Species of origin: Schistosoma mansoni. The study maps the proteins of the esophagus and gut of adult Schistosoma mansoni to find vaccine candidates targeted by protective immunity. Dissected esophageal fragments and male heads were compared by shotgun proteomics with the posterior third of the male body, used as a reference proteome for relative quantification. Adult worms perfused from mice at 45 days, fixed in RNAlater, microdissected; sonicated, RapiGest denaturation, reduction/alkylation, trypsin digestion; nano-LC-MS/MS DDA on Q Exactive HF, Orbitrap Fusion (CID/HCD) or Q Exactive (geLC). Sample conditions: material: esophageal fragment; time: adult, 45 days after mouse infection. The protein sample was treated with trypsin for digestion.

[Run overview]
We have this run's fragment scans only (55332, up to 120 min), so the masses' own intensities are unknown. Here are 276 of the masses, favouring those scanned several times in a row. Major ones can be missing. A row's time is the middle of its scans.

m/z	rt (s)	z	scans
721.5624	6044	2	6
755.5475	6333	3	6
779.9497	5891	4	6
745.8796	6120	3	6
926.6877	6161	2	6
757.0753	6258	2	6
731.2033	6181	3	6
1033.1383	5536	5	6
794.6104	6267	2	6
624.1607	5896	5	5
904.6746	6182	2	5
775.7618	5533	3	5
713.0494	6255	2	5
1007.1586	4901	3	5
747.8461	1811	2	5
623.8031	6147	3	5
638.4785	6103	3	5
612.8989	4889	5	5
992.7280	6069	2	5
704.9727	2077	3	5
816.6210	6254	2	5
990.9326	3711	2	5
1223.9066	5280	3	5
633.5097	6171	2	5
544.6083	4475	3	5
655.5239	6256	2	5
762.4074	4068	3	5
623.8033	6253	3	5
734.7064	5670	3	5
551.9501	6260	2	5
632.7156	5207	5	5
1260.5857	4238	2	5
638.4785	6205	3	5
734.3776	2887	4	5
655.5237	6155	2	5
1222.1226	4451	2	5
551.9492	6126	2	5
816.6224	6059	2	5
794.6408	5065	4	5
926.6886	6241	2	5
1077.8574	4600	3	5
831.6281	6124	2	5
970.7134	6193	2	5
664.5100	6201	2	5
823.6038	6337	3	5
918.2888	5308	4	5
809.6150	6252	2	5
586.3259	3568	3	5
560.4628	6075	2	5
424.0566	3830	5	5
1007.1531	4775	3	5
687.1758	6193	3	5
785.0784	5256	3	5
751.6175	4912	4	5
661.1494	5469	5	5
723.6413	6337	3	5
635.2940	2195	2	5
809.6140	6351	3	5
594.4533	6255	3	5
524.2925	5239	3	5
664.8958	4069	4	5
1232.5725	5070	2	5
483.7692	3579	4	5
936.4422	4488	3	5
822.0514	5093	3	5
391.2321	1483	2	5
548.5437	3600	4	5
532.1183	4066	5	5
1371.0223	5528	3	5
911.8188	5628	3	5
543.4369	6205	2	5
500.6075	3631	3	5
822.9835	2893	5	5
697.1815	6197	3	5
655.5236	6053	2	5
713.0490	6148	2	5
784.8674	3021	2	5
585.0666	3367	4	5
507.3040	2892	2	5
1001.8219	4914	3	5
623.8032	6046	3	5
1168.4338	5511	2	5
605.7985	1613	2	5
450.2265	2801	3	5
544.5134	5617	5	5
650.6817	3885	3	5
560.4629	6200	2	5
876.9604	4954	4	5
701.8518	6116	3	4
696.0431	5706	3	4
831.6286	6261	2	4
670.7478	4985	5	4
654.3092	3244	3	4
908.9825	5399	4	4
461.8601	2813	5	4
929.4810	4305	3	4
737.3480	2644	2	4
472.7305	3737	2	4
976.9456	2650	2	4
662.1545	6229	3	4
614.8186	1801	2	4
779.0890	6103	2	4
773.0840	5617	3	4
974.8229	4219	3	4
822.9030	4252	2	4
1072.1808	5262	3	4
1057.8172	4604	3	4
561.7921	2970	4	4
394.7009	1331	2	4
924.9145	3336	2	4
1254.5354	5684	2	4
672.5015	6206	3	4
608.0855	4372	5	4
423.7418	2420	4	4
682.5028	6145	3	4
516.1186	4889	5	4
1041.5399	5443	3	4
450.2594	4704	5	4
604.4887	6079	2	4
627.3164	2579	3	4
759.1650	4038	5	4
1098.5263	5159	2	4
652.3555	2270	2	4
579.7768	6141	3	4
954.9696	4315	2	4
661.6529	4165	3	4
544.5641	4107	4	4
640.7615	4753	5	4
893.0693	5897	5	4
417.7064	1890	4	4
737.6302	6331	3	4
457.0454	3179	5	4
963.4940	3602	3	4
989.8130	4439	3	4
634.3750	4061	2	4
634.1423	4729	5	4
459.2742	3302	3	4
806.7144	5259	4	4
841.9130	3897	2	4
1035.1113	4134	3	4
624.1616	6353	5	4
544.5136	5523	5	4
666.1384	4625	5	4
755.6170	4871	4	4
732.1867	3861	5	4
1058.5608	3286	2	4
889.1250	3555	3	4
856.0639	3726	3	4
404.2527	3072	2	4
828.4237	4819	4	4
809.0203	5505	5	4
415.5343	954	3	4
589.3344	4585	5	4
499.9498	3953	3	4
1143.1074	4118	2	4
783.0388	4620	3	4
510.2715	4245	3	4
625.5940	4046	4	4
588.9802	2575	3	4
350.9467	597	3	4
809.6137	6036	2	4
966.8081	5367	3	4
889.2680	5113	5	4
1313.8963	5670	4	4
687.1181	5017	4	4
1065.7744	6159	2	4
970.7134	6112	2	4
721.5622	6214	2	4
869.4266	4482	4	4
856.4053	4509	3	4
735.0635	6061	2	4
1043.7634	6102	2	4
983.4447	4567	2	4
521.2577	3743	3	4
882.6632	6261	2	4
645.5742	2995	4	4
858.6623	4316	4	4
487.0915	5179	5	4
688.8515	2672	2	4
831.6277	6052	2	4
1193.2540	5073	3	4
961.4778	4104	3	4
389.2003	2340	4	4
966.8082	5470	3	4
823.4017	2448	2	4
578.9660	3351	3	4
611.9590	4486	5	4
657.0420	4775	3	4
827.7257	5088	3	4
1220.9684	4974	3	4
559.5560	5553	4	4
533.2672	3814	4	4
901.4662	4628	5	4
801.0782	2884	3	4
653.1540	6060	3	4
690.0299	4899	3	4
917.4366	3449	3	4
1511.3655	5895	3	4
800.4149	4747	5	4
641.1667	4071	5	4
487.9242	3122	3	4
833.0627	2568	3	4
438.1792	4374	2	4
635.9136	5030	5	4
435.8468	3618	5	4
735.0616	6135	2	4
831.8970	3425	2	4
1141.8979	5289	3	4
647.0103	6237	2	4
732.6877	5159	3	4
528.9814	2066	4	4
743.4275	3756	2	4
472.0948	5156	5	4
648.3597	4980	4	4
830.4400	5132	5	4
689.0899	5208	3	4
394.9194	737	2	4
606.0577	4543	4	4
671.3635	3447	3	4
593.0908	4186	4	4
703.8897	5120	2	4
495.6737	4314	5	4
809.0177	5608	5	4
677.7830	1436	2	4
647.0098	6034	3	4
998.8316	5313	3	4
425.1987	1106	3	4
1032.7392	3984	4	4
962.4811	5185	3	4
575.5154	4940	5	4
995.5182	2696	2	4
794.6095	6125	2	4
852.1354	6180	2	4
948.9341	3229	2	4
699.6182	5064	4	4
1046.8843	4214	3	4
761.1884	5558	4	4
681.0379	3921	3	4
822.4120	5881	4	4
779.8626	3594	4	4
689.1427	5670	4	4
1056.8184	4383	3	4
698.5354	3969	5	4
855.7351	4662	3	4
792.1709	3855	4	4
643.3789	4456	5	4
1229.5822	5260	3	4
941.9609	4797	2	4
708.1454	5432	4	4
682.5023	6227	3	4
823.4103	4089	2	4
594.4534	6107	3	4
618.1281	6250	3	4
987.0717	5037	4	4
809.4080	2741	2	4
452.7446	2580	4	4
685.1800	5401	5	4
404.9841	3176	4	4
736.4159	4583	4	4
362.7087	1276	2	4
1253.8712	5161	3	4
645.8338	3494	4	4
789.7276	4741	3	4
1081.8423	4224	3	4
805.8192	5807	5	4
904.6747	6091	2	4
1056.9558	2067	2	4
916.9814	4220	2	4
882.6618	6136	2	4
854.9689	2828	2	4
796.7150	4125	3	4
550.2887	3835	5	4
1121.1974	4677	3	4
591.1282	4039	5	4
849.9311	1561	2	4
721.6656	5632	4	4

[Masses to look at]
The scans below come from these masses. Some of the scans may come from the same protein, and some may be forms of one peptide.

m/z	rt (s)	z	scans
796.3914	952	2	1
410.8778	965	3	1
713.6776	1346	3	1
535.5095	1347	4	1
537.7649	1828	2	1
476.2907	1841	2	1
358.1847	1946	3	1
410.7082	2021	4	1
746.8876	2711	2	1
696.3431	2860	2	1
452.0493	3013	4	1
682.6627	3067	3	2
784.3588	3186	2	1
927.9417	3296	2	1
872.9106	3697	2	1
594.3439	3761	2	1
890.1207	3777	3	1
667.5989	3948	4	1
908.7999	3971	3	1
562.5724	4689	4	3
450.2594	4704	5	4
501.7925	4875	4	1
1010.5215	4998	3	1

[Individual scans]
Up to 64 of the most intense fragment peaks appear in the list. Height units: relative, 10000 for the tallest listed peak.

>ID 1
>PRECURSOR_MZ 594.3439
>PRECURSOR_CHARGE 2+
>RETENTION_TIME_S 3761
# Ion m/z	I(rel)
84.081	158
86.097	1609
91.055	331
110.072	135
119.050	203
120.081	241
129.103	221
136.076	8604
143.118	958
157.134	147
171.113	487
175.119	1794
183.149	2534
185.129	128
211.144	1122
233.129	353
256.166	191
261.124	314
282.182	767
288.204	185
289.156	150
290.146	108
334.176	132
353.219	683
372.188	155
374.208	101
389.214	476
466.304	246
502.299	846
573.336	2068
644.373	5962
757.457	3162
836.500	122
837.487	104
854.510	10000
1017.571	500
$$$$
Likeliest peptide: GLYPLAAIVDR (confidence 99%)
Source protein: PwLAP aminopeptidase (M17 family) (A0A5K4F847)
Fragment annotation:
  86.097 imm. L/I
  136.076 imm. Y
  143.118 a2
  157.134 int. LA-CO
  171.113 b2
  175.119 y1
  183.149 int. PL-CO
  185.129 int. LA
  211.144 int. PL
  233.129 int. YP-CO
  256.166 int. LAA
  261.124 int. YP
  282.182 int. PLA
  290.146 y2
  334.176 b3
  353.219 int. PLAA
  372.188 y3-NH3
  374.208 int. LYP
  389.214 y3
  466.304 int. PLAAI
  502.299 y4
  573.336 y5
  644.373 y6
  757.457 y7
  836.500 y8-H2O
  837.487 y8-NH3
  854.510 y8
  1017.571 y9

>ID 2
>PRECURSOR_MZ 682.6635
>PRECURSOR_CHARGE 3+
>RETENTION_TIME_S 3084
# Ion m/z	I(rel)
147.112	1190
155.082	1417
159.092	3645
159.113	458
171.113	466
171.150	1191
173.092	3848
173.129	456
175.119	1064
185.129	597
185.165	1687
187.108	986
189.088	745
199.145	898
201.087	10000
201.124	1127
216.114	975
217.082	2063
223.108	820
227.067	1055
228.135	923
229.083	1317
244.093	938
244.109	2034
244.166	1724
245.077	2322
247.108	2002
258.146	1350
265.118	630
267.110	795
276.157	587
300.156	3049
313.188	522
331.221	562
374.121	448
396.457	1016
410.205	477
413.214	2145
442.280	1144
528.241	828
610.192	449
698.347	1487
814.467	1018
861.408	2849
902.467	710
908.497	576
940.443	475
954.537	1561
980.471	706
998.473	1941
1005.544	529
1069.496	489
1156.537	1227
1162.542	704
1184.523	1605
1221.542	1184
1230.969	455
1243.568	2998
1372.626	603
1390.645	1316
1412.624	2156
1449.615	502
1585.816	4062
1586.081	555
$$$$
Likeliest peptide: AEVLGWFSGTHYAVDHEK (confidence 99%)
Source protein: PwLAP aminopeptidase (M17 family) (A0A5K4F847)
Fragment annotation:
  147.112 y1
  159.092 imm. W
  171.113 int. LG
  173.092 a2
  201.087 b2
  216.114 int. GW-CO
  244.109 int. GW
  258.146 y2-H2O
  267.110 int. HE
  276.157 y2
  300.156 b3
  413.214 y3
  528.241 y4
  698.347 y6
  861.408 y7
  998.473 y8
  1156.537 y10
  1243.568 y11
  1372.626 y12-H2O
  1390.645 y12

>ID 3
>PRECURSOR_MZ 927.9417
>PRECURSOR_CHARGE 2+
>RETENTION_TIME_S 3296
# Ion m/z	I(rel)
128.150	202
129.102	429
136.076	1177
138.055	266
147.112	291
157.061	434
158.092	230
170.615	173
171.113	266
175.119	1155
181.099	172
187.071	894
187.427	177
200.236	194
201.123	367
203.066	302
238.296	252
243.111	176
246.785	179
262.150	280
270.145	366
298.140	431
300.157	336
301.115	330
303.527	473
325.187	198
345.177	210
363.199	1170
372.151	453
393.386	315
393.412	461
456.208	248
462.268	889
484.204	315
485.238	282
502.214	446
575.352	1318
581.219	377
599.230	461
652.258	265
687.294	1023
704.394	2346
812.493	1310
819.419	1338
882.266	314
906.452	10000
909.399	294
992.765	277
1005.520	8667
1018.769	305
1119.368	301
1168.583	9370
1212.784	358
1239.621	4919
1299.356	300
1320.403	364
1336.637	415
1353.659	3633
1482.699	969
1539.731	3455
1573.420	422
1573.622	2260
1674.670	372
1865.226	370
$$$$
Likeliest peptide: N(+0.98)SIGENAYVSDEIVTSR (confidence 98%)
Source protein: PwLAP aminopeptidase (M17 family) (A0A5K4F847)
Fragment annotation:
  136.076 imm. Y
  158.092 y1-NH3
  171.113 int. IG
  175.119 y1
  187.071 int. GE
  201.123 int. SI
  203.066 b2
  262.150 y2
  298.140 b3-H2O
  300.157 int. IGE
  301.115 int. GEN
  363.199 y3
  372.151 int. GENA
  462.268 y4
  484.204 b5-H2O
  502.214 b5
  575.352 y5
  599.230 b6-NH3
  687.294 b7
  704.394 y6
  819.419 y7
  906.452 y8
  1005.520 y9
  1168.583 y10
  1239.621 y11
  1336.637 y12-NH3
  1353.659 y12
  1482.699 y13
  1539.731 y14

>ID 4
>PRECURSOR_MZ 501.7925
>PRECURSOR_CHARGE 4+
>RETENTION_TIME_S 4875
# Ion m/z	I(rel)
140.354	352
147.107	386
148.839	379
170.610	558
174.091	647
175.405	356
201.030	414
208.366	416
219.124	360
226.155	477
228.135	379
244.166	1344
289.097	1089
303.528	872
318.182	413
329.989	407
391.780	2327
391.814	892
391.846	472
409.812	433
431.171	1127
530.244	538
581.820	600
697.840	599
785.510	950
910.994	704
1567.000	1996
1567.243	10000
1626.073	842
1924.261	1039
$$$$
Likeliest peptide: C(+57.02)GAAAVAGFFKVLNLLKPK (confidence 60%)
Source protein: PwLAP aminopeptidase (M17 family) (A0A5K4F847), if the peptide is right
Fragment annotation:
  226.155 y2-H2O
  244.166 y2
  289.097 b3
  431.171 b5
  530.244 b6

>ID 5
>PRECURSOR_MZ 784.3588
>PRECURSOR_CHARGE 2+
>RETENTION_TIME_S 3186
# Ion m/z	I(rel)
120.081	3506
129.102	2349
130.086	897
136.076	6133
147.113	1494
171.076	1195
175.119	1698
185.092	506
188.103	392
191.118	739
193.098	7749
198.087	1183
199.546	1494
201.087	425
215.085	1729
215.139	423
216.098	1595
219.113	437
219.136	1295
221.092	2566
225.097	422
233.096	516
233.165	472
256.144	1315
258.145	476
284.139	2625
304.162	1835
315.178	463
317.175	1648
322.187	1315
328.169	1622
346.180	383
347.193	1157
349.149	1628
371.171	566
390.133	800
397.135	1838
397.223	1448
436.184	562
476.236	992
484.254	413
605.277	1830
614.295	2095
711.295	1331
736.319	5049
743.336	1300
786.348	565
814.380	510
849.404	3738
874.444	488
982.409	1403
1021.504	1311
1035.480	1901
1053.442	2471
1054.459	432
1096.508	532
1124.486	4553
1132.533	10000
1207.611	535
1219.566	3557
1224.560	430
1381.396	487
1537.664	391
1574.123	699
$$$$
Likeliest peptide: GYQSPWLMEEAEK (confidence 99%)
Source protein: phenylalanine--tRNA ligase (A0A5K4F604)
Fragment annotation:
  129.102 y1-H2O
  130.086 y1-NH3
  136.076 imm. Y
  147.113 y1
  185.092 int. SP
  188.103 int. QS-CO
  193.098 a2
  198.087 int. QS-H2O
  201.087 int. EA
  216.098 int. QS
  221.092 b2
  256.144 int. PW-CO
  258.145 y2-H2O
  284.139 int. PW
  347.193 y3
  349.149 b3
  371.171 int. SPW
  390.133 int. MEE
  397.223 int. PWL
  436.184 b4
  476.236 y4
  484.254 int. SPWL
  605.277 y5
  736.319 y6
  786.348 int. PWLMEE
  849.404 y7
  1035.480 y8
  1132.533 y9
  1219.566 y10
Probably mixed in: MTLVAAGVDYEDER, 2+, precursor 784.87. Ions: y1 175.119, b2 233.096, y2 304.162, b3 346.180, y5 711.295, y8 982.409, b10 1021.504, y9 1053.442, y10 1124.486

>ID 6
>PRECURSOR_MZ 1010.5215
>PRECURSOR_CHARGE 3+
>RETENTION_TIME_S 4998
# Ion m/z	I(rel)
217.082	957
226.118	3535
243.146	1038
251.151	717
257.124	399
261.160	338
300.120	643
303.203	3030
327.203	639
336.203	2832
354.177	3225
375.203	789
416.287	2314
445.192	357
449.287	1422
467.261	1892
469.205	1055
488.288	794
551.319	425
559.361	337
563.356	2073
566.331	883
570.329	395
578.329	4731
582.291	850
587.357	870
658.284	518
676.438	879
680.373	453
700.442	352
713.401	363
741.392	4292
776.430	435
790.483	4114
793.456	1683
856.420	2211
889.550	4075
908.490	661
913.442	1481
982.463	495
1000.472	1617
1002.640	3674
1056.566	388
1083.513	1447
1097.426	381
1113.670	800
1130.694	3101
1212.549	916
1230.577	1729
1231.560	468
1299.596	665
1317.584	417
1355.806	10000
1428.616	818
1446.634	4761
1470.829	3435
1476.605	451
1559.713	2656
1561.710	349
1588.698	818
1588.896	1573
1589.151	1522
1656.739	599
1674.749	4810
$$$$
Likeliest peptide: VVHLEYN(+0.98)GSTESEIDPQQLVNLFLVGK (confidence 99%)
Source protein: PwLAP aminopeptidase (M17 family) (A0A5K4F847)
Fragment annotation:
  217.082 int. ES
  226.118 int. PQ
  251.151 int. HL
  257.124 int. QQ
  261.160 int. LF
  303.203 y3
  327.203 int. LVN
  336.203 b3
  354.177 int. PQQ
  375.203 int. NLF
  416.287 y4
  445.192 int. SEID
  449.287 b4
  467.261 int. PQQL
  469.205 int. DPQQ
  488.288 int. NLFL
  563.356 y5
  566.331 int. PQQLV
  578.329 b5
  676.438 y6
  680.373 int. PQQLVN
  713.401 a6
  741.392 b6
  790.483 y7
  856.420 b7
  889.550 y8
  913.442 b8
  982.463 b9-H2O
  1000.472 b9
  1002.640 y9
  1083.513 b10-H2O
  1113.670 y10-NH3
  1130.694 y10
  1212.549 b11-H2O
  1299.596 b12-H2O
  1317.584 b12
  1355.806 y12
  1428.616 b13-H2O
  1446.634 b13
  1470.829 y13
  1559.713 b14
  1656.739 b15-H2O
  1674.749 b15

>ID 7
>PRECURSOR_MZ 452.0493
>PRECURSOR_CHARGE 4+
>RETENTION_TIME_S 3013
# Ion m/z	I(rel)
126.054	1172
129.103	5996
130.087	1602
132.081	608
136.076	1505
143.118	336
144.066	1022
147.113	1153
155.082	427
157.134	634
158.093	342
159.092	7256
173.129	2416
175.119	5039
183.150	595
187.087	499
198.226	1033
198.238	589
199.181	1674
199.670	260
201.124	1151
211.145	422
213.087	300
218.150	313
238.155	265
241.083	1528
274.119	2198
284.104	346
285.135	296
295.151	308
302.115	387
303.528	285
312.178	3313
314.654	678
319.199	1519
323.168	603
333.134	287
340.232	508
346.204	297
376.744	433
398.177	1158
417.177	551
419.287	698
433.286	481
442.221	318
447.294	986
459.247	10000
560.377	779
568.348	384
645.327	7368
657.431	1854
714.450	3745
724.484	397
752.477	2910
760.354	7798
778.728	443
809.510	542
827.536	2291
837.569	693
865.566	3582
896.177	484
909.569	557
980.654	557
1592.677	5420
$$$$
Likeliest peptide: IGSKRPLLLLGPLKTAK (confidence 99%)
Source protein: PwLAP aminopeptidase (M17 family) (A0A5K4F847)
Fragment annotation:
  129.103 y1-H2O
  130.087 y1-NH3
  143.118 a2
  147.113 y1
  201.124 y2-NH3
  218.150 y2
  319.199 y3
  376.744 b7^2
  433.286 b8^2
  447.294 y4
  560.377 y5
  657.431 y6
  714.450 y7
  724.484 a7
  752.477 b7
  827.536 y8
  837.569 a8
  865.566 b8

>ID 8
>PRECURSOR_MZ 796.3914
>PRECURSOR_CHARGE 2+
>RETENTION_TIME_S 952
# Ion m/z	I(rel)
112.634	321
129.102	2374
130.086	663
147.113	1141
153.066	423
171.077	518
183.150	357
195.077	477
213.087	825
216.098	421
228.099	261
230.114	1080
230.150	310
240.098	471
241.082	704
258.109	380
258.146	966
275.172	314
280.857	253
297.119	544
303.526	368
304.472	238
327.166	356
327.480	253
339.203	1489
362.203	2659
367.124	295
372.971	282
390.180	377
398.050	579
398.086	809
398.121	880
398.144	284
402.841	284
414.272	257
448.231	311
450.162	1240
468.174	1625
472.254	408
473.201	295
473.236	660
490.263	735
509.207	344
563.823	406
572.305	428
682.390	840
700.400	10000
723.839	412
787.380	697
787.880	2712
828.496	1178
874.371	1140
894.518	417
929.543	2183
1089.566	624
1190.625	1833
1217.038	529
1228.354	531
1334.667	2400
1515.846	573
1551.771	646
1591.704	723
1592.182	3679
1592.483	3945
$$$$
Likeliest peptide: QEGSTC(+57.02)TKPIQSQK (confidence 99%)
Source protein: PwLAP aminopeptidase (M17 family) (A0A5K4F847)
Fragment annotation:
  129.102 y1-H2O
  130.086 y1-NH3
  147.113 y1
  216.098 int. QS
  230.114 a2
  230.150 int. TK
  240.098 b2-H2O
  241.082 b2-NH3
  258.109 b2
  258.146 y2-NH3
  275.172 y2
  297.119 b3-H2O
  339.203 int. PIQ
  362.203 y3
  390.180 int. C(+57.02)TK
  472.254 y4-H2O
  473.236 y4-NH3
  490.263 y4
  682.390 y6-H2O
  700.400 y6
  787.380 parent-H2O^2
  787.880 parent-NH3^2
  828.496 y7
  874.371 b8-H2O
  929.543 y8
  1089.566 y9
  1190.625 y10
  1334.667 y12

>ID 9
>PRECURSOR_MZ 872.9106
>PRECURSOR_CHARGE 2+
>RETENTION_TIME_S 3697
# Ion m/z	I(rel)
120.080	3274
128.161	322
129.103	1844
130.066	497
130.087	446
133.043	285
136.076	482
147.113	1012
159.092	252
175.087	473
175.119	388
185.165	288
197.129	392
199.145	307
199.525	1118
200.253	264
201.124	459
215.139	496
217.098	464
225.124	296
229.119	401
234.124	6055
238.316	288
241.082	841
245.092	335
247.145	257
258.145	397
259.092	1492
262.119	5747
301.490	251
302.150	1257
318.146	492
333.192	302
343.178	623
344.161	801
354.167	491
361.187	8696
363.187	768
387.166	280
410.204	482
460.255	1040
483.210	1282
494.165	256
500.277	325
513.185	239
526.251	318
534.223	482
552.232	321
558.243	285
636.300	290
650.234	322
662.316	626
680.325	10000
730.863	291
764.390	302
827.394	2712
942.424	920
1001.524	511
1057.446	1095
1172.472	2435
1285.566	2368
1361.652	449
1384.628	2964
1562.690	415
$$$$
Likeliest peptide: NFVVIDDDFPGYSEK (confidence 99%)
Source protein: Hypoxanthine-guanine phosphoribosyltransferase,putative (G4LWQ1)
Fragment annotation:
  120.080 imm. F
  129.103 y1-H2O
  130.087 y1-NH3
  136.076 imm. Y
  147.113 y1
  199.145 int. VV
  201.124 int. ID-CO
  229.119 int. ID
  234.124 a2
  245.092 b2-NH3
  247.145 int. FV
  258.145 y2-H2O
  262.119 b2
  302.150 int. FPG
  318.146 int. PGY
  333.192 a3
  343.178 b3-H2O
  344.161 b3-NH3
  361.187 b3
  363.187 y3
  460.255 b4
  526.251 y4
  534.223 int. PGYSE
  662.316 y6-H2O
  680.325 y6
  827.394 y7
  942.424 y8
  1057.446 y9
  1172.472 y10
  1285.566 y11
  1384.628 y12

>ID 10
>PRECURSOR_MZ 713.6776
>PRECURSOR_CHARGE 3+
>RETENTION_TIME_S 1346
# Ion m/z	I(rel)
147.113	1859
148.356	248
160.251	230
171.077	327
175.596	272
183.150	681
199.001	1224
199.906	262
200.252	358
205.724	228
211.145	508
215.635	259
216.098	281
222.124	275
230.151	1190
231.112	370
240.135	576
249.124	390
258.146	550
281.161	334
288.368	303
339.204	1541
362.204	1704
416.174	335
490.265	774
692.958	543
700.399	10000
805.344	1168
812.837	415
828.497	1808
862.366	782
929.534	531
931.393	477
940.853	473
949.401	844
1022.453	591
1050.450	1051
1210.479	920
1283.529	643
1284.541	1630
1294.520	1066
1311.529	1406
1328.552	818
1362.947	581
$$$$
Relative to scan 8, this peptide measures about 547.24 Da heavier. Shared peaks include that scan's y1, y3, y4, y6, y7 and y8. Shifted by that mass: that scan's b2 to 805.344 (b6 here).
Likeliest peptide: EFDRQEGSTC(+57.02)TKPIQSQK (confidence 99%)
Source protein: PwLAP aminopeptidase (M17 family) (A0A5K4F847)
Fragment annotation:
  147.113 y1
  183.150 int. PI-CO
  211.145 int. PI
  216.098 int. QS
  230.151 int. TK
  249.124 a2
  258.146 y2-NH3
  339.204 int. PIQ
  362.204 y3
  490.265 y4
  700.399 y6
  805.344 b6
  828.497 y7
  862.366 b7
  929.534 y8
  931.393 b8-H2O
  949.401 b8
  1022.453 a9
  1050.450 b9
  1210.479 b10
  1283.529 a11
  1311.529 b11

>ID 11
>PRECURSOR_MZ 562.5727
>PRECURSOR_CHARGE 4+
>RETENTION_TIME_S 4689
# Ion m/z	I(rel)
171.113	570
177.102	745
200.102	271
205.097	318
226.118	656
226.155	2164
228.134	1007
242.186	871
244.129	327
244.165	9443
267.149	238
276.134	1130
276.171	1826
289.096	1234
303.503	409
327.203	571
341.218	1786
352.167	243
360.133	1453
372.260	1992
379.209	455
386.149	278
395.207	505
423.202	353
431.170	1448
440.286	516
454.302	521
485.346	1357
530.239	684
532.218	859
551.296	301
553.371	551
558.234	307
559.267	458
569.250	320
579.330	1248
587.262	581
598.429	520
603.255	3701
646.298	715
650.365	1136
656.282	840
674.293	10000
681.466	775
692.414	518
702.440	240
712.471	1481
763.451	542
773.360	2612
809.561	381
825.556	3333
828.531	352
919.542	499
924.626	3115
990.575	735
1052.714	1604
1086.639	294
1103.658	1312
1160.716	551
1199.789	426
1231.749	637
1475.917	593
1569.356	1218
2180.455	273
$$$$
Likeliest peptide: DKC(+57.02)GAAAVAGFFKVLNLLKPK (confidence 99%)
Source protein: PwLAP aminopeptidase (M17 family) (A0A5K4F847)
Fragment annotation:
  171.113 int. AV
  177.102 int. GF-CO
  200.102 int. GAA
  205.097 int. GF
  226.118 b2-H2O
  226.155 y2-H2O
  228.134 int. LN
  242.186 int. LK
  244.129 b2
  244.165 y2
  276.134 int. AGF
  276.171 int. FK
  289.096 int. C(+57.02)GA
  327.203 int. VLN
  341.218 int. LNL
  352.167 int. GFF
  360.133 int. C(+57.02)GAA
  372.260 y3
  386.149 b3-H2O
  423.202 int. AGFF
  440.286 int. VLNL
  454.302 y8-NH3^2
  485.346 y4
  532.218 b5
  598.429 y5
  603.255 b6
  646.298 a7
  656.282 b7-H2O
  674.293 b7
  702.440 y12^2
  712.471 y6
  773.360 b8
  825.556 y7
  924.626 y8
  1052.714 y9
  1199.789 y10

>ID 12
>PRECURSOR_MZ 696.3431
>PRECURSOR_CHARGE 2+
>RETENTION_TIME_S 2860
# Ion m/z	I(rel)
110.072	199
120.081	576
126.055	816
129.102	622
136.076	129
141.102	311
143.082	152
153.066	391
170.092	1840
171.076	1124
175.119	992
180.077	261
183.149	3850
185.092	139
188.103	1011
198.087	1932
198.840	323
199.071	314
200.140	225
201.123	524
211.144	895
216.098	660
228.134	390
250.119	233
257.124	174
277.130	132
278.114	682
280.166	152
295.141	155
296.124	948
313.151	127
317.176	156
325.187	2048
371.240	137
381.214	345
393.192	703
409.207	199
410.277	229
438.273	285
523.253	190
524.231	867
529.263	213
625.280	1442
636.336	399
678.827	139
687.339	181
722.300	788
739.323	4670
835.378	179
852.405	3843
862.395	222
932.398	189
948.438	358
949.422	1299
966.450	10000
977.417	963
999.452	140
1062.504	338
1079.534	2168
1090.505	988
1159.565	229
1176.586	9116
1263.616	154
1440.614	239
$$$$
Likeliest peptide: QSPINLNTMSMR (confidence 99%)
Source protein: carbonic anhydrase (G4VP62)
Fragment annotation:
  175.119 y1
  183.149 int. PI-CO
  185.092 int. SP
  188.103 a2
  198.087 b2-H2O
  199.071 b2-NH3
  200.140 int. IN-CO
  211.144 int. PI
  216.098 b2
  228.134 int. IN
  295.141 b3-H2O
  296.124 b3-NH3
  313.151 b3
  325.187 int. PIN
  393.192 y3
  409.207 b4-NH3
  438.273 int. PINL
  523.253 b5-NH3
  524.231 y4
  625.280 y5
  636.336 b6-NH3
  687.339 parent-H2O^2
  722.300 y6-NH3
  739.323 y6
  835.378 y7-NH3
  852.405 y7
  948.438 y8-H2O
  949.422 y8-NH3
  966.450 y8
  1062.504 y9-NH3
  1079.534 y9
  1159.565 y10-NH3
  1176.586 y10
  1263.616 y11

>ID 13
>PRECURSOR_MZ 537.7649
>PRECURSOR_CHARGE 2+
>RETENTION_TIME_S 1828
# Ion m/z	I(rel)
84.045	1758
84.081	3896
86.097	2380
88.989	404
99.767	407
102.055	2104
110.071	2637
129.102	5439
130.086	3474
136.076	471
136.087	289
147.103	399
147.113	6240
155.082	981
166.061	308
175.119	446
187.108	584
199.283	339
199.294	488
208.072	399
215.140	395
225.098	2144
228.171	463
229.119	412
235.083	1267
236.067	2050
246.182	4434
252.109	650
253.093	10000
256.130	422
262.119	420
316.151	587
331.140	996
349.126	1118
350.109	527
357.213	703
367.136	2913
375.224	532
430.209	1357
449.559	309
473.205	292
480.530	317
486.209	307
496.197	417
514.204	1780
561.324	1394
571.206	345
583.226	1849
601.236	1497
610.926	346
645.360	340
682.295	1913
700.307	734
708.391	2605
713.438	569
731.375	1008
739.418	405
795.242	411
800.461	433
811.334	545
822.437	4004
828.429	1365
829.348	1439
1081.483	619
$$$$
Likeliest peptide: DHNFSVEVK (confidence 99%)
Source protein: carbonic anhydrase (G4VP62)
Fragment annotation:
  84.045 imm. E-H2O
  84.081 imm. K-NH3
  102.055 imm. E
  110.071 imm. H
  129.102 y1-H2O
  130.086 y1-NH3
  147.113 y1
  187.108 int. SV
  225.098 a2
  228.171 y2-H2O
  229.119 int. VE
  235.083 b2-H2O
  246.182 y2
  252.109 int. HN
  253.093 b2
  262.119 int. NF
  316.151 int. SVE
  349.126 b3-H2O
  350.109 b3-NH3
  357.213 y3-H2O
  367.136 b3
  375.224 y3
  486.209 a4
  496.197 b4-H2O
  514.204 b4
  561.324 y5
  583.226 b5-H2O
  601.236 b5
  682.295 b6-H2O
  700.307 b6
  708.391 y6
  811.334 b7-H2O
  822.437 y7
  829.348 b7

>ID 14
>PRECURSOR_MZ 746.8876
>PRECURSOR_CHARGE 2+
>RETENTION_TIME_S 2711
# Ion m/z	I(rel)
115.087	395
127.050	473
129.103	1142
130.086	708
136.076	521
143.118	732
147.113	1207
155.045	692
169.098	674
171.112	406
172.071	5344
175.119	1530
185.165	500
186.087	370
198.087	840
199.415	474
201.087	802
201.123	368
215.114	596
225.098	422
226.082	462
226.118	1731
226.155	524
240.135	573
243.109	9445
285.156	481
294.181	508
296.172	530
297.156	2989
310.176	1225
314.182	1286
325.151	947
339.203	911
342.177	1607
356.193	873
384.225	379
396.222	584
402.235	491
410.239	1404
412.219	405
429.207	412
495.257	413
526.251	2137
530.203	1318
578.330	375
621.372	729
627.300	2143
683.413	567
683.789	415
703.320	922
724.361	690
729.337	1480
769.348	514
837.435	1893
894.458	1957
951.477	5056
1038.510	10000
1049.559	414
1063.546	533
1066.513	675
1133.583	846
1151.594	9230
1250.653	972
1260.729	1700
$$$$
Likeliest peptide: GNAVLSGGPLTSEYK (confidence 99%)
Source protein: carbonic anhydrase (G4VP62)
Fragment annotation:
  129.103 y1-H2O
  130.086 y1-NH3
  136.076 imm. Y
  143.118 int. AV-CO
  147.113 y1
  155.045 b2-NH3
  171.112 int. AV
  172.071 b2
  186.087 int. NA
  201.123 int. LS
  215.114 a3
  225.098 b3-H2O
  226.082 b3-NH3
  243.109 b3
  285.156 int. NAV
  310.176 y2
  314.182 a4
  325.151 b4-NH3
  342.177 b4
  526.251 y4
  627.300 y5
  837.435 y7
  894.458 y8
  951.477 y9
  1038.510 y10
  1133.583 y11-H2O
  1151.594 y11
  1250.653 y12

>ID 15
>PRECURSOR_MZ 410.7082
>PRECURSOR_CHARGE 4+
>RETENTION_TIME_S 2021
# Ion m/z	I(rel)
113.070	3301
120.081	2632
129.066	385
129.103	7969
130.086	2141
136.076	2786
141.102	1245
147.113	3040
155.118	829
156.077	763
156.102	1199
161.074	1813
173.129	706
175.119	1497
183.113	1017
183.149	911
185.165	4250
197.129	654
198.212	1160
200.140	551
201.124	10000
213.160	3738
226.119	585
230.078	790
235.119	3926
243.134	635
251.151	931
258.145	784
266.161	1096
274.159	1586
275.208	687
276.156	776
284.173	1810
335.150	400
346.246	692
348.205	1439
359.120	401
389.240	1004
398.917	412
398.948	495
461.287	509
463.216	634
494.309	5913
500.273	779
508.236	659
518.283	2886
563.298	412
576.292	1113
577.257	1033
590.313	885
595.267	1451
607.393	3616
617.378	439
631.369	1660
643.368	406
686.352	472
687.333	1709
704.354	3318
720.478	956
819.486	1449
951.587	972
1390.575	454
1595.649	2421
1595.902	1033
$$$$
Likeliest peptide: DIPHIC(+57.02)SINDEAKK (confidence 90%)
Source protein: Hypoxanthine-guanine phosphoribosyltransferase,putative (G4LWQ1)
Fragment annotation:
  129.103 y1-H2O
  130.086 y1-NH3
  147.113 y1
  201.124 a2
  275.208 y2
  346.246 y3
  348.205 int. IPH
  359.120 int. NDE
  461.287 int. IPHI
  508.236 int. PHIC(+57.02)
  590.313 y5
  595.267 int. PHIC(+57.02)S
  686.352 y6-H2O
  687.333 y6-NH3
  704.354 y6

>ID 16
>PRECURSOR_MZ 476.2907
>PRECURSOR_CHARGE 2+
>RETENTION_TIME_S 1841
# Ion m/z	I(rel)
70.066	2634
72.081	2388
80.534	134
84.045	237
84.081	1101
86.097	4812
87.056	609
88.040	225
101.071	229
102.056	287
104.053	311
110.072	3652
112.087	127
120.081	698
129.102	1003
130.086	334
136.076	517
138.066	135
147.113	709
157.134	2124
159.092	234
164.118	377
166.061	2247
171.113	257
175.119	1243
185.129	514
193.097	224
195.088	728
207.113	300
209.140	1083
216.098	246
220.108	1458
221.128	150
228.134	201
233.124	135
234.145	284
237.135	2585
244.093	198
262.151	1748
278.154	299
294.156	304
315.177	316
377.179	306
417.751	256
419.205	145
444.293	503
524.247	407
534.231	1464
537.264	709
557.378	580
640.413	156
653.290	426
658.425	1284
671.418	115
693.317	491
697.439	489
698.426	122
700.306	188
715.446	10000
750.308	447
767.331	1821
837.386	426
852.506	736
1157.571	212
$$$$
Likeliest peptide: VHGTLGLVR (confidence 99%)
Source protein: PwLAP aminopeptidase (M17 family) (A0A5K4F847)
Fragment annotation:
  72.081 imm. V
  86.097 imm. L/I
  110.072 imm. H
  112.087 imm. R-NH3
  171.113 int. LG
  175.119 y1
  195.088 int. HG
  209.140 a2
  237.135 b2
  294.156 b3
  417.751 y8-H2O^2
  444.293 y4
  557.378 y5
  640.413 y6-H2O
  658.425 y6
  697.439 y7-H2O
  698.426 y7-NH3
  715.446 y7
  852.506 y8

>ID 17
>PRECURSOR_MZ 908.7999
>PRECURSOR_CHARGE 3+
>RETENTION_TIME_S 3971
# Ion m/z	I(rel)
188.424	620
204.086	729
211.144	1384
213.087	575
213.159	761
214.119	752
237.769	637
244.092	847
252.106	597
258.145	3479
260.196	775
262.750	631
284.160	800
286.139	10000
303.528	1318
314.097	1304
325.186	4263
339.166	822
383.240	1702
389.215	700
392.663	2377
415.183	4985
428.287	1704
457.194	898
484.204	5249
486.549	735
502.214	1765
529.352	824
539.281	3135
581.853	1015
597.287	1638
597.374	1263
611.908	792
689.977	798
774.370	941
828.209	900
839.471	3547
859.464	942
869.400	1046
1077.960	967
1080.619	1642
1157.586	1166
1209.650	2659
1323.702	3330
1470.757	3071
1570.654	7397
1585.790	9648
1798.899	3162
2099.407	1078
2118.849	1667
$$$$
Likeliest peptide: (+57.02)-LDESLTPINVDFNELQNQTLHVK (confidence 75%)
Source protein: carbonic anhydrase (G4VP62), if the peptide is right
Fragment annotation:
  211.144 int. PI
  214.119 int. NV
  244.092 int. NE
  258.145 a2
  286.139 b2
  325.186 int. PIN
  383.240 y3
  415.183 b3
  484.204 b4-H2O
  502.214 b4
  539.281 int. PINVD
  597.287 b5-H2O
  597.374 y5
  839.471 y7
  1080.619 y9
  1209.650 y10
  1323.702 y11
  1470.757 y12
  1585.790 y13
  1798.899 y15

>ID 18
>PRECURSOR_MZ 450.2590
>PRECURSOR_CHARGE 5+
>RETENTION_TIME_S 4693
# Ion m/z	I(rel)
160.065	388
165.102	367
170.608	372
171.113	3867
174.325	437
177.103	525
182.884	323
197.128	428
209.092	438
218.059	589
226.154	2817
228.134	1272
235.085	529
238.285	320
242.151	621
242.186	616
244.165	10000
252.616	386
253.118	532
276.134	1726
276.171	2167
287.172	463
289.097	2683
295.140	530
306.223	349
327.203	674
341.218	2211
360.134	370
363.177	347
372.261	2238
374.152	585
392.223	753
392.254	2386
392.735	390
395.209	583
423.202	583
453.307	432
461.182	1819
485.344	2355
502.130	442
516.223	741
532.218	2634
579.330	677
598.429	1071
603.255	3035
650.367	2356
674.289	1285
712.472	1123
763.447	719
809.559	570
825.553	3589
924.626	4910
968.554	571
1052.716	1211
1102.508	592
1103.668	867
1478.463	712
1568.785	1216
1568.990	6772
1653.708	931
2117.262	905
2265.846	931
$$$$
The same neutral mass as scan 11, at another charge and at about the same time. The peaks in common include that scan's y2, y3, y4, y5, y6, y7, y8 and y9.
Likeliest peptide: DKC(+57.02)GAAAVAGFFKVLNLLKPK (confidence 99%)
Source protein: PwLAP aminopeptidase (M17 family) (A0A5K4F847)
Fragment annotation:
  171.113 int. AV
  218.059 int. C(+57.02)G
  226.154 y2-H2O
  228.134 int. LN
  242.151 int. AAV
  242.186 int. LK
  244.165 y2
  276.134 int. AGF
  276.171 int. FK
  289.097 int. C(+57.02)GA
  327.203 int. VLN
  341.218 int. LNL
  360.134 int. C(+57.02)GAA
  372.261 y3
  423.202 int. AGFF
  461.182 b4
  485.344 y4
  532.218 b5
  598.429 y5
  603.255 b6
  674.289 b7
  712.472 y6
  825.553 y7
  924.626 y8
  1052.716 y9

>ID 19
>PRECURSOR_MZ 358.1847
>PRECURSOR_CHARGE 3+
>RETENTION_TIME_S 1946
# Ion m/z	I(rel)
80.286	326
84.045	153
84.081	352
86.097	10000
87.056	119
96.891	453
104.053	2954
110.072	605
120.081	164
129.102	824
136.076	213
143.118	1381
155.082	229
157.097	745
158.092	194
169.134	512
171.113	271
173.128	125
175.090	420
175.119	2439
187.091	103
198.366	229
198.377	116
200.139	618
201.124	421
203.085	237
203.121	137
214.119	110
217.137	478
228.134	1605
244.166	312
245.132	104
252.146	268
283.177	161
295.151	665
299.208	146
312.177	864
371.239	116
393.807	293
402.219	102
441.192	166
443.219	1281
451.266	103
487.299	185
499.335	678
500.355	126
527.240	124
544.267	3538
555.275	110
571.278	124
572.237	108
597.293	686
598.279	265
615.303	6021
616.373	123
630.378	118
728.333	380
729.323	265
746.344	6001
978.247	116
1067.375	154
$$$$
Likeliest peptide: VGGIMATMHR (confidence 99%)
Source protein: PwLAP aminopeptidase (M17 family) (A0A5K4F847)
Fragment annotation:
  86.097 imm. L/I
  104.053 imm. M
  110.072 imm. H
  129.102 a2
  143.118 int. GI-CO
  157.097 b2
  158.092 y1-NH3
  171.113 int. GI
  175.090 int. MA-CO
  175.119 y1
  203.085 int. MA
  214.119 b3
  217.137 int. IM-CO
  228.134 int. GGI
  245.132 int. IM
  295.151 y2-NH3
  312.177 y2
  441.192 int. ATMH
  443.219 y3
  527.240 y4-NH3
  544.267 y4
  597.293 y5-H2O
  598.279 y5-NH3
  615.303 y5
  728.333 y6-H2O
  729.323 y6-NH3
  746.344 y6

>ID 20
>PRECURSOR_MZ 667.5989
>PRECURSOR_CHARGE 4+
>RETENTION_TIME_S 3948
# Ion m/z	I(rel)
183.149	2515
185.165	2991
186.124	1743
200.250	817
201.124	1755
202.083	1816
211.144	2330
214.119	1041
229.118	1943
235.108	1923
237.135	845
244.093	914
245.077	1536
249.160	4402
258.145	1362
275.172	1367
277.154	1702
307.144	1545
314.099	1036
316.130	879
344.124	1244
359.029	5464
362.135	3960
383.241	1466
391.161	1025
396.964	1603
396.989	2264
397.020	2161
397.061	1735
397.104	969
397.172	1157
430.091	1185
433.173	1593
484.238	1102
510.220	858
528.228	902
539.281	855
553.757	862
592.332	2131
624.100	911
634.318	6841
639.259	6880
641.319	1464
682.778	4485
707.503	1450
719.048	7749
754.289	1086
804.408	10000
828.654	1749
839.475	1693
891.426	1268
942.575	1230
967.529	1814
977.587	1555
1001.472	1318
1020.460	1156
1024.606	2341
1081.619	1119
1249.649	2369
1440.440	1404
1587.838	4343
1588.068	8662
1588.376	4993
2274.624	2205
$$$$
Likeliest peptide: LDESLTPINVDFNELQNQTLHVK (confidence 60%)
Source protein: carbonic anhydrase (G4VP62), if the peptide is right
Fragment annotation:
  201.124 a2
  229.118 b2
  383.241 y3
  641.319 b6-H2O
  839.475 y7
  967.529 y8

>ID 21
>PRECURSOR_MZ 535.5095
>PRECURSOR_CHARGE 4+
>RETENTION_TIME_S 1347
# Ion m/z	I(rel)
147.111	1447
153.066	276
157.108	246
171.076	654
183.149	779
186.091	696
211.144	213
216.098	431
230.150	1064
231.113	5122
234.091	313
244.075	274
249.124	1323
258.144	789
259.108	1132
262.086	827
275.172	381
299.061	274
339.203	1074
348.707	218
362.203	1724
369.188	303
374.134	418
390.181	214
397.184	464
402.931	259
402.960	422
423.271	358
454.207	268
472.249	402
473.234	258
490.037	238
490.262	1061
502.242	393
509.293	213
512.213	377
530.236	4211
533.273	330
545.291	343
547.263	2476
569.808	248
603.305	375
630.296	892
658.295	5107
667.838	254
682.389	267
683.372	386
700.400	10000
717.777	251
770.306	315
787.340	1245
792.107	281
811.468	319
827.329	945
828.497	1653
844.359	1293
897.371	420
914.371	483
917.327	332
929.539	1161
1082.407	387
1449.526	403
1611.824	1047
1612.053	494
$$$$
The same neutral mass as scan 10, in a different charge state and at about the same time. Shared peaks include that scan's y1, y3, y4, y6, y7 and y8.
Likeliest peptide: EFDRQEGSTC(+57.02)TKPIQSQK (confidence 99%)
Source protein: PwLAP aminopeptidase (M17 family) (A0A5K4F847)
Fragment annotation:
  147.111 y1
  183.149 int. PI-CO
  211.144 int. PI
  216.098 int. QS
  230.150 int. TK
  234.091 int. TC(+57.02)-CO
  244.075 int. TC(+57.02)-H2O
  249.124 a2
  258.144 y2-NH3
  259.108 b2-H2O
  262.086 int. TC(+57.02)
  275.172 y2
  339.203 int. PIQ
  362.203 y3
  374.134 b3-H2O
  390.181 int. C(+57.02)TK
  472.249 y4-H2O
  473.234 y4-NH3
  490.262 y4
  530.236 b4-H2O
  545.291 y9^2
  547.263 int. FDRQ
  658.295 b5-H2O
  667.838 y12^2
  682.389 y6-H2O
  683.372 y6-NH3
  700.400 y6
  787.340 b6-H2O
  811.468 y7-NH3
  828.497 y7
  844.359 b7-H2O
  929.539 y8

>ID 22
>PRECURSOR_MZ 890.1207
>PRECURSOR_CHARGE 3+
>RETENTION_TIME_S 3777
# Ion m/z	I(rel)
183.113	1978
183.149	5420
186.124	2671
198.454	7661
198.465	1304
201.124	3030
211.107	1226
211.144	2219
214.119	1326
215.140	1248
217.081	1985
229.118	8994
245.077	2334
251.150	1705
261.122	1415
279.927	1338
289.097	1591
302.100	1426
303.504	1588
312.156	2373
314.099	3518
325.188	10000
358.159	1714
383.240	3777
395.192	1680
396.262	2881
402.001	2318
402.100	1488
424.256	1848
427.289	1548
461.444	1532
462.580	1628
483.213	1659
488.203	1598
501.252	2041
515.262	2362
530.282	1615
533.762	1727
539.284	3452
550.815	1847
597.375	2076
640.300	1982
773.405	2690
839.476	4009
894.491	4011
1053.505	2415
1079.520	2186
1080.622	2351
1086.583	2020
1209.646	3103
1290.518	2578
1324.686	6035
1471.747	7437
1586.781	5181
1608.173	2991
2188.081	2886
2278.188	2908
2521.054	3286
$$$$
Likeliest peptide: LDESLTPINVDFN(+0.98)ELQNQTLHVK (confidence 90%)
Source protein: carbonic anhydrase (G4VP62)
Fragment annotation:
  201.124 a2
  211.107 b2-H2O
  229.118 b2
  325.188 int. PIN
  358.159 b3
  383.240 y3
  424.256 int. PINV
  539.284 int. PINVD
  597.375 y5
  839.476 y7
  1080.622 y9
  1209.646 y10
  1324.686 y11
  1471.747 y12
  1586.781 y13

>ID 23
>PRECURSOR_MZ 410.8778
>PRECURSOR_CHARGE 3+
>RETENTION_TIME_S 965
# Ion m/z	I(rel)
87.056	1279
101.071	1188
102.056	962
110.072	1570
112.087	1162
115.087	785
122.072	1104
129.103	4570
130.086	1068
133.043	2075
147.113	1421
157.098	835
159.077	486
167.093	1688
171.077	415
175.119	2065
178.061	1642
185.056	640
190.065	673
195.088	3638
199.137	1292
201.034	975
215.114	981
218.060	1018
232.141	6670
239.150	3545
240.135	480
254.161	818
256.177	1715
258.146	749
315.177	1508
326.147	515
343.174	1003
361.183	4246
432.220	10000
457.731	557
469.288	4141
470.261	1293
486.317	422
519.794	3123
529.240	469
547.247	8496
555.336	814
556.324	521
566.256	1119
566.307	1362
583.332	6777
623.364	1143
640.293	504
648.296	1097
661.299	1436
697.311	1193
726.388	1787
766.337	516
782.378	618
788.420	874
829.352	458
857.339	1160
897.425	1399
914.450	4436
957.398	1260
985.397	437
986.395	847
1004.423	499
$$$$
Likeliest peptide: VRVNNTDAEGR (confidence 99%)
Source protein: PwLAP aminopeptidase (M17 family) (A0A5K4F847)
Fragment annotation:
  87.056 imm. N
  102.056 imm. E
  112.087 imm. R-NH3
  175.119 y1
  215.114 y2-NH3
  232.141 y2
  239.150 b2-NH3
  256.177 b2
  343.174 y3-H2O
  361.183 y3
  432.220 y4
  469.288 b4
  529.240 y5-H2O
  547.247 y5
  555.336 a5
  566.307 b5-NH3
  583.332 b5
  648.296 y6
  782.378 b7-NH3

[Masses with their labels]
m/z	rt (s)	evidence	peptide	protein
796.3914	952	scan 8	QEGSTC(+57.02)TKPIQSQK	PwLAP aminopeptidase (M17 family) (A0A5K4F847)
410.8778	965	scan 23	VRVNNTDAEGR	PwLAP aminopeptidase (M17 family) (A0A5K4F847)
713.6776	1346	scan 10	EFDRQEGSTC(+57.02)TKPIQSQK	PwLAP aminopeptidase (M17 family) (A0A5K4F847)
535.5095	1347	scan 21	EFDRQEGSTC(+57.02)TKPIQSQK	PwLAP aminopeptidase (M17 family) (A0A5K4F847)
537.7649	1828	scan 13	DHNFSVEVK	carbonic anhydrase (G4VP62)
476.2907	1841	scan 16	VHGTLGLVR	PwLAP aminopeptidase (M17 family) (A0A5K4F847)
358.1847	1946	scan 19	VGGIMATMHR	PwLAP aminopeptidase (M17 family) (A0A5K4F847)
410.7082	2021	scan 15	DIPHIC(+57.02)SINDEAKK	Hypoxanthine-guanine phosphoribosyltransferase,putative (G4LWQ1)
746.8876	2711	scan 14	GNAVLSGGPLTSEYK	carbonic anhydrase (G4VP62)
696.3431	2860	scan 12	QSPINLNTMSMR	carbonic anhydrase (G4VP62)
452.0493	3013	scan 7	IGSKRPLLLLGPLKTAK	PwLAP aminopeptidase (M17 family) (A0A5K4F847)
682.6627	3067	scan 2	AEVLGWFSGTHYAVDHEK	PwLAP aminopeptidase (M17 family) (A0A5K4F847)
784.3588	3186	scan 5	GYQSPWLMEEAEK	phenylalanine--tRNA ligase (A0A5K4F604)
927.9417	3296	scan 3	N(+0.98)SIGENAYVSDEIVTSR	PwLAP aminopeptidase (M17 family) (A0A5K4F847)
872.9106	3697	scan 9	NFVVIDDDFPGYSEK	Hypoxanthine-guanine phosphoribosyltransferase,putative (G4LWQ1)
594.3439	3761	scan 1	GLYPLAAIVDR	PwLAP aminopeptidase (M17 family) (A0A5K4F847)
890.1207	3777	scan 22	LDESLTPINVDFN(+0.98)ELQNQTLHVK	carbonic anhydrase (G4VP62)
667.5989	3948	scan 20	LDESLTPINVDFNELQNQTLHVK (uncertain)	carbonic anhydrase (G4VP62), if the peptide is right
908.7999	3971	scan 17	(+57.02)-LDESLTPINVDFNELQNQTLHVK (uncertain)	carbonic anhydrase (G4VP62), if the peptide is right
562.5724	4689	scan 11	DKC(+57.02)GAAAVAGFFKVLNLLKPK	PwLAP aminopeptidase (M17 family) (A0A5K4F847)
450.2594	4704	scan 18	DKC(+57.02)GAAAVAGFFKVLNLLKPK	PwLAP aminopeptidase (M17 family) (A0A5K4F847)
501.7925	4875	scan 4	C(+57.02)GAAAVAGFFKVLNLLKPK (uncertain)	PwLAP aminopeptidase (M17 family) (A0A5K4F847), if the peptide is right
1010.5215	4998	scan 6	VVHLEYN(+0.98)GSTESEIDPQQLVNLFLVGK	PwLAP aminopeptidase (M17 family) (A0A5K4F847)

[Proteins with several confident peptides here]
- Scans 1, 2, 3, 6, 7, 8, 10, 11, 16, 18, 19, 21 and 23: 11 peptides of PwLAP aminopeptidase (M17 family) (A0A5K4F847). These scans cover residues 133-149, 181-216, 269-279, 289-315, 328-358, 362-387 and 392-402 of its 575 residues. Scan 4 may belong here too.
- Scans 9 and 15: 2 peptides of Hypoxanthine-guanine phosphoribosyltransferase,putative (G4LWQ1). These scans cover residues 8-22 and 206-219 of its 228 residues.
- Scans 12, 13, 14 and 22: 4 peptides of carbonic anhydrase (G4VP62). These scans cover residues 26-84 of its 257 residues. Scans 17 and 20 may belong here too.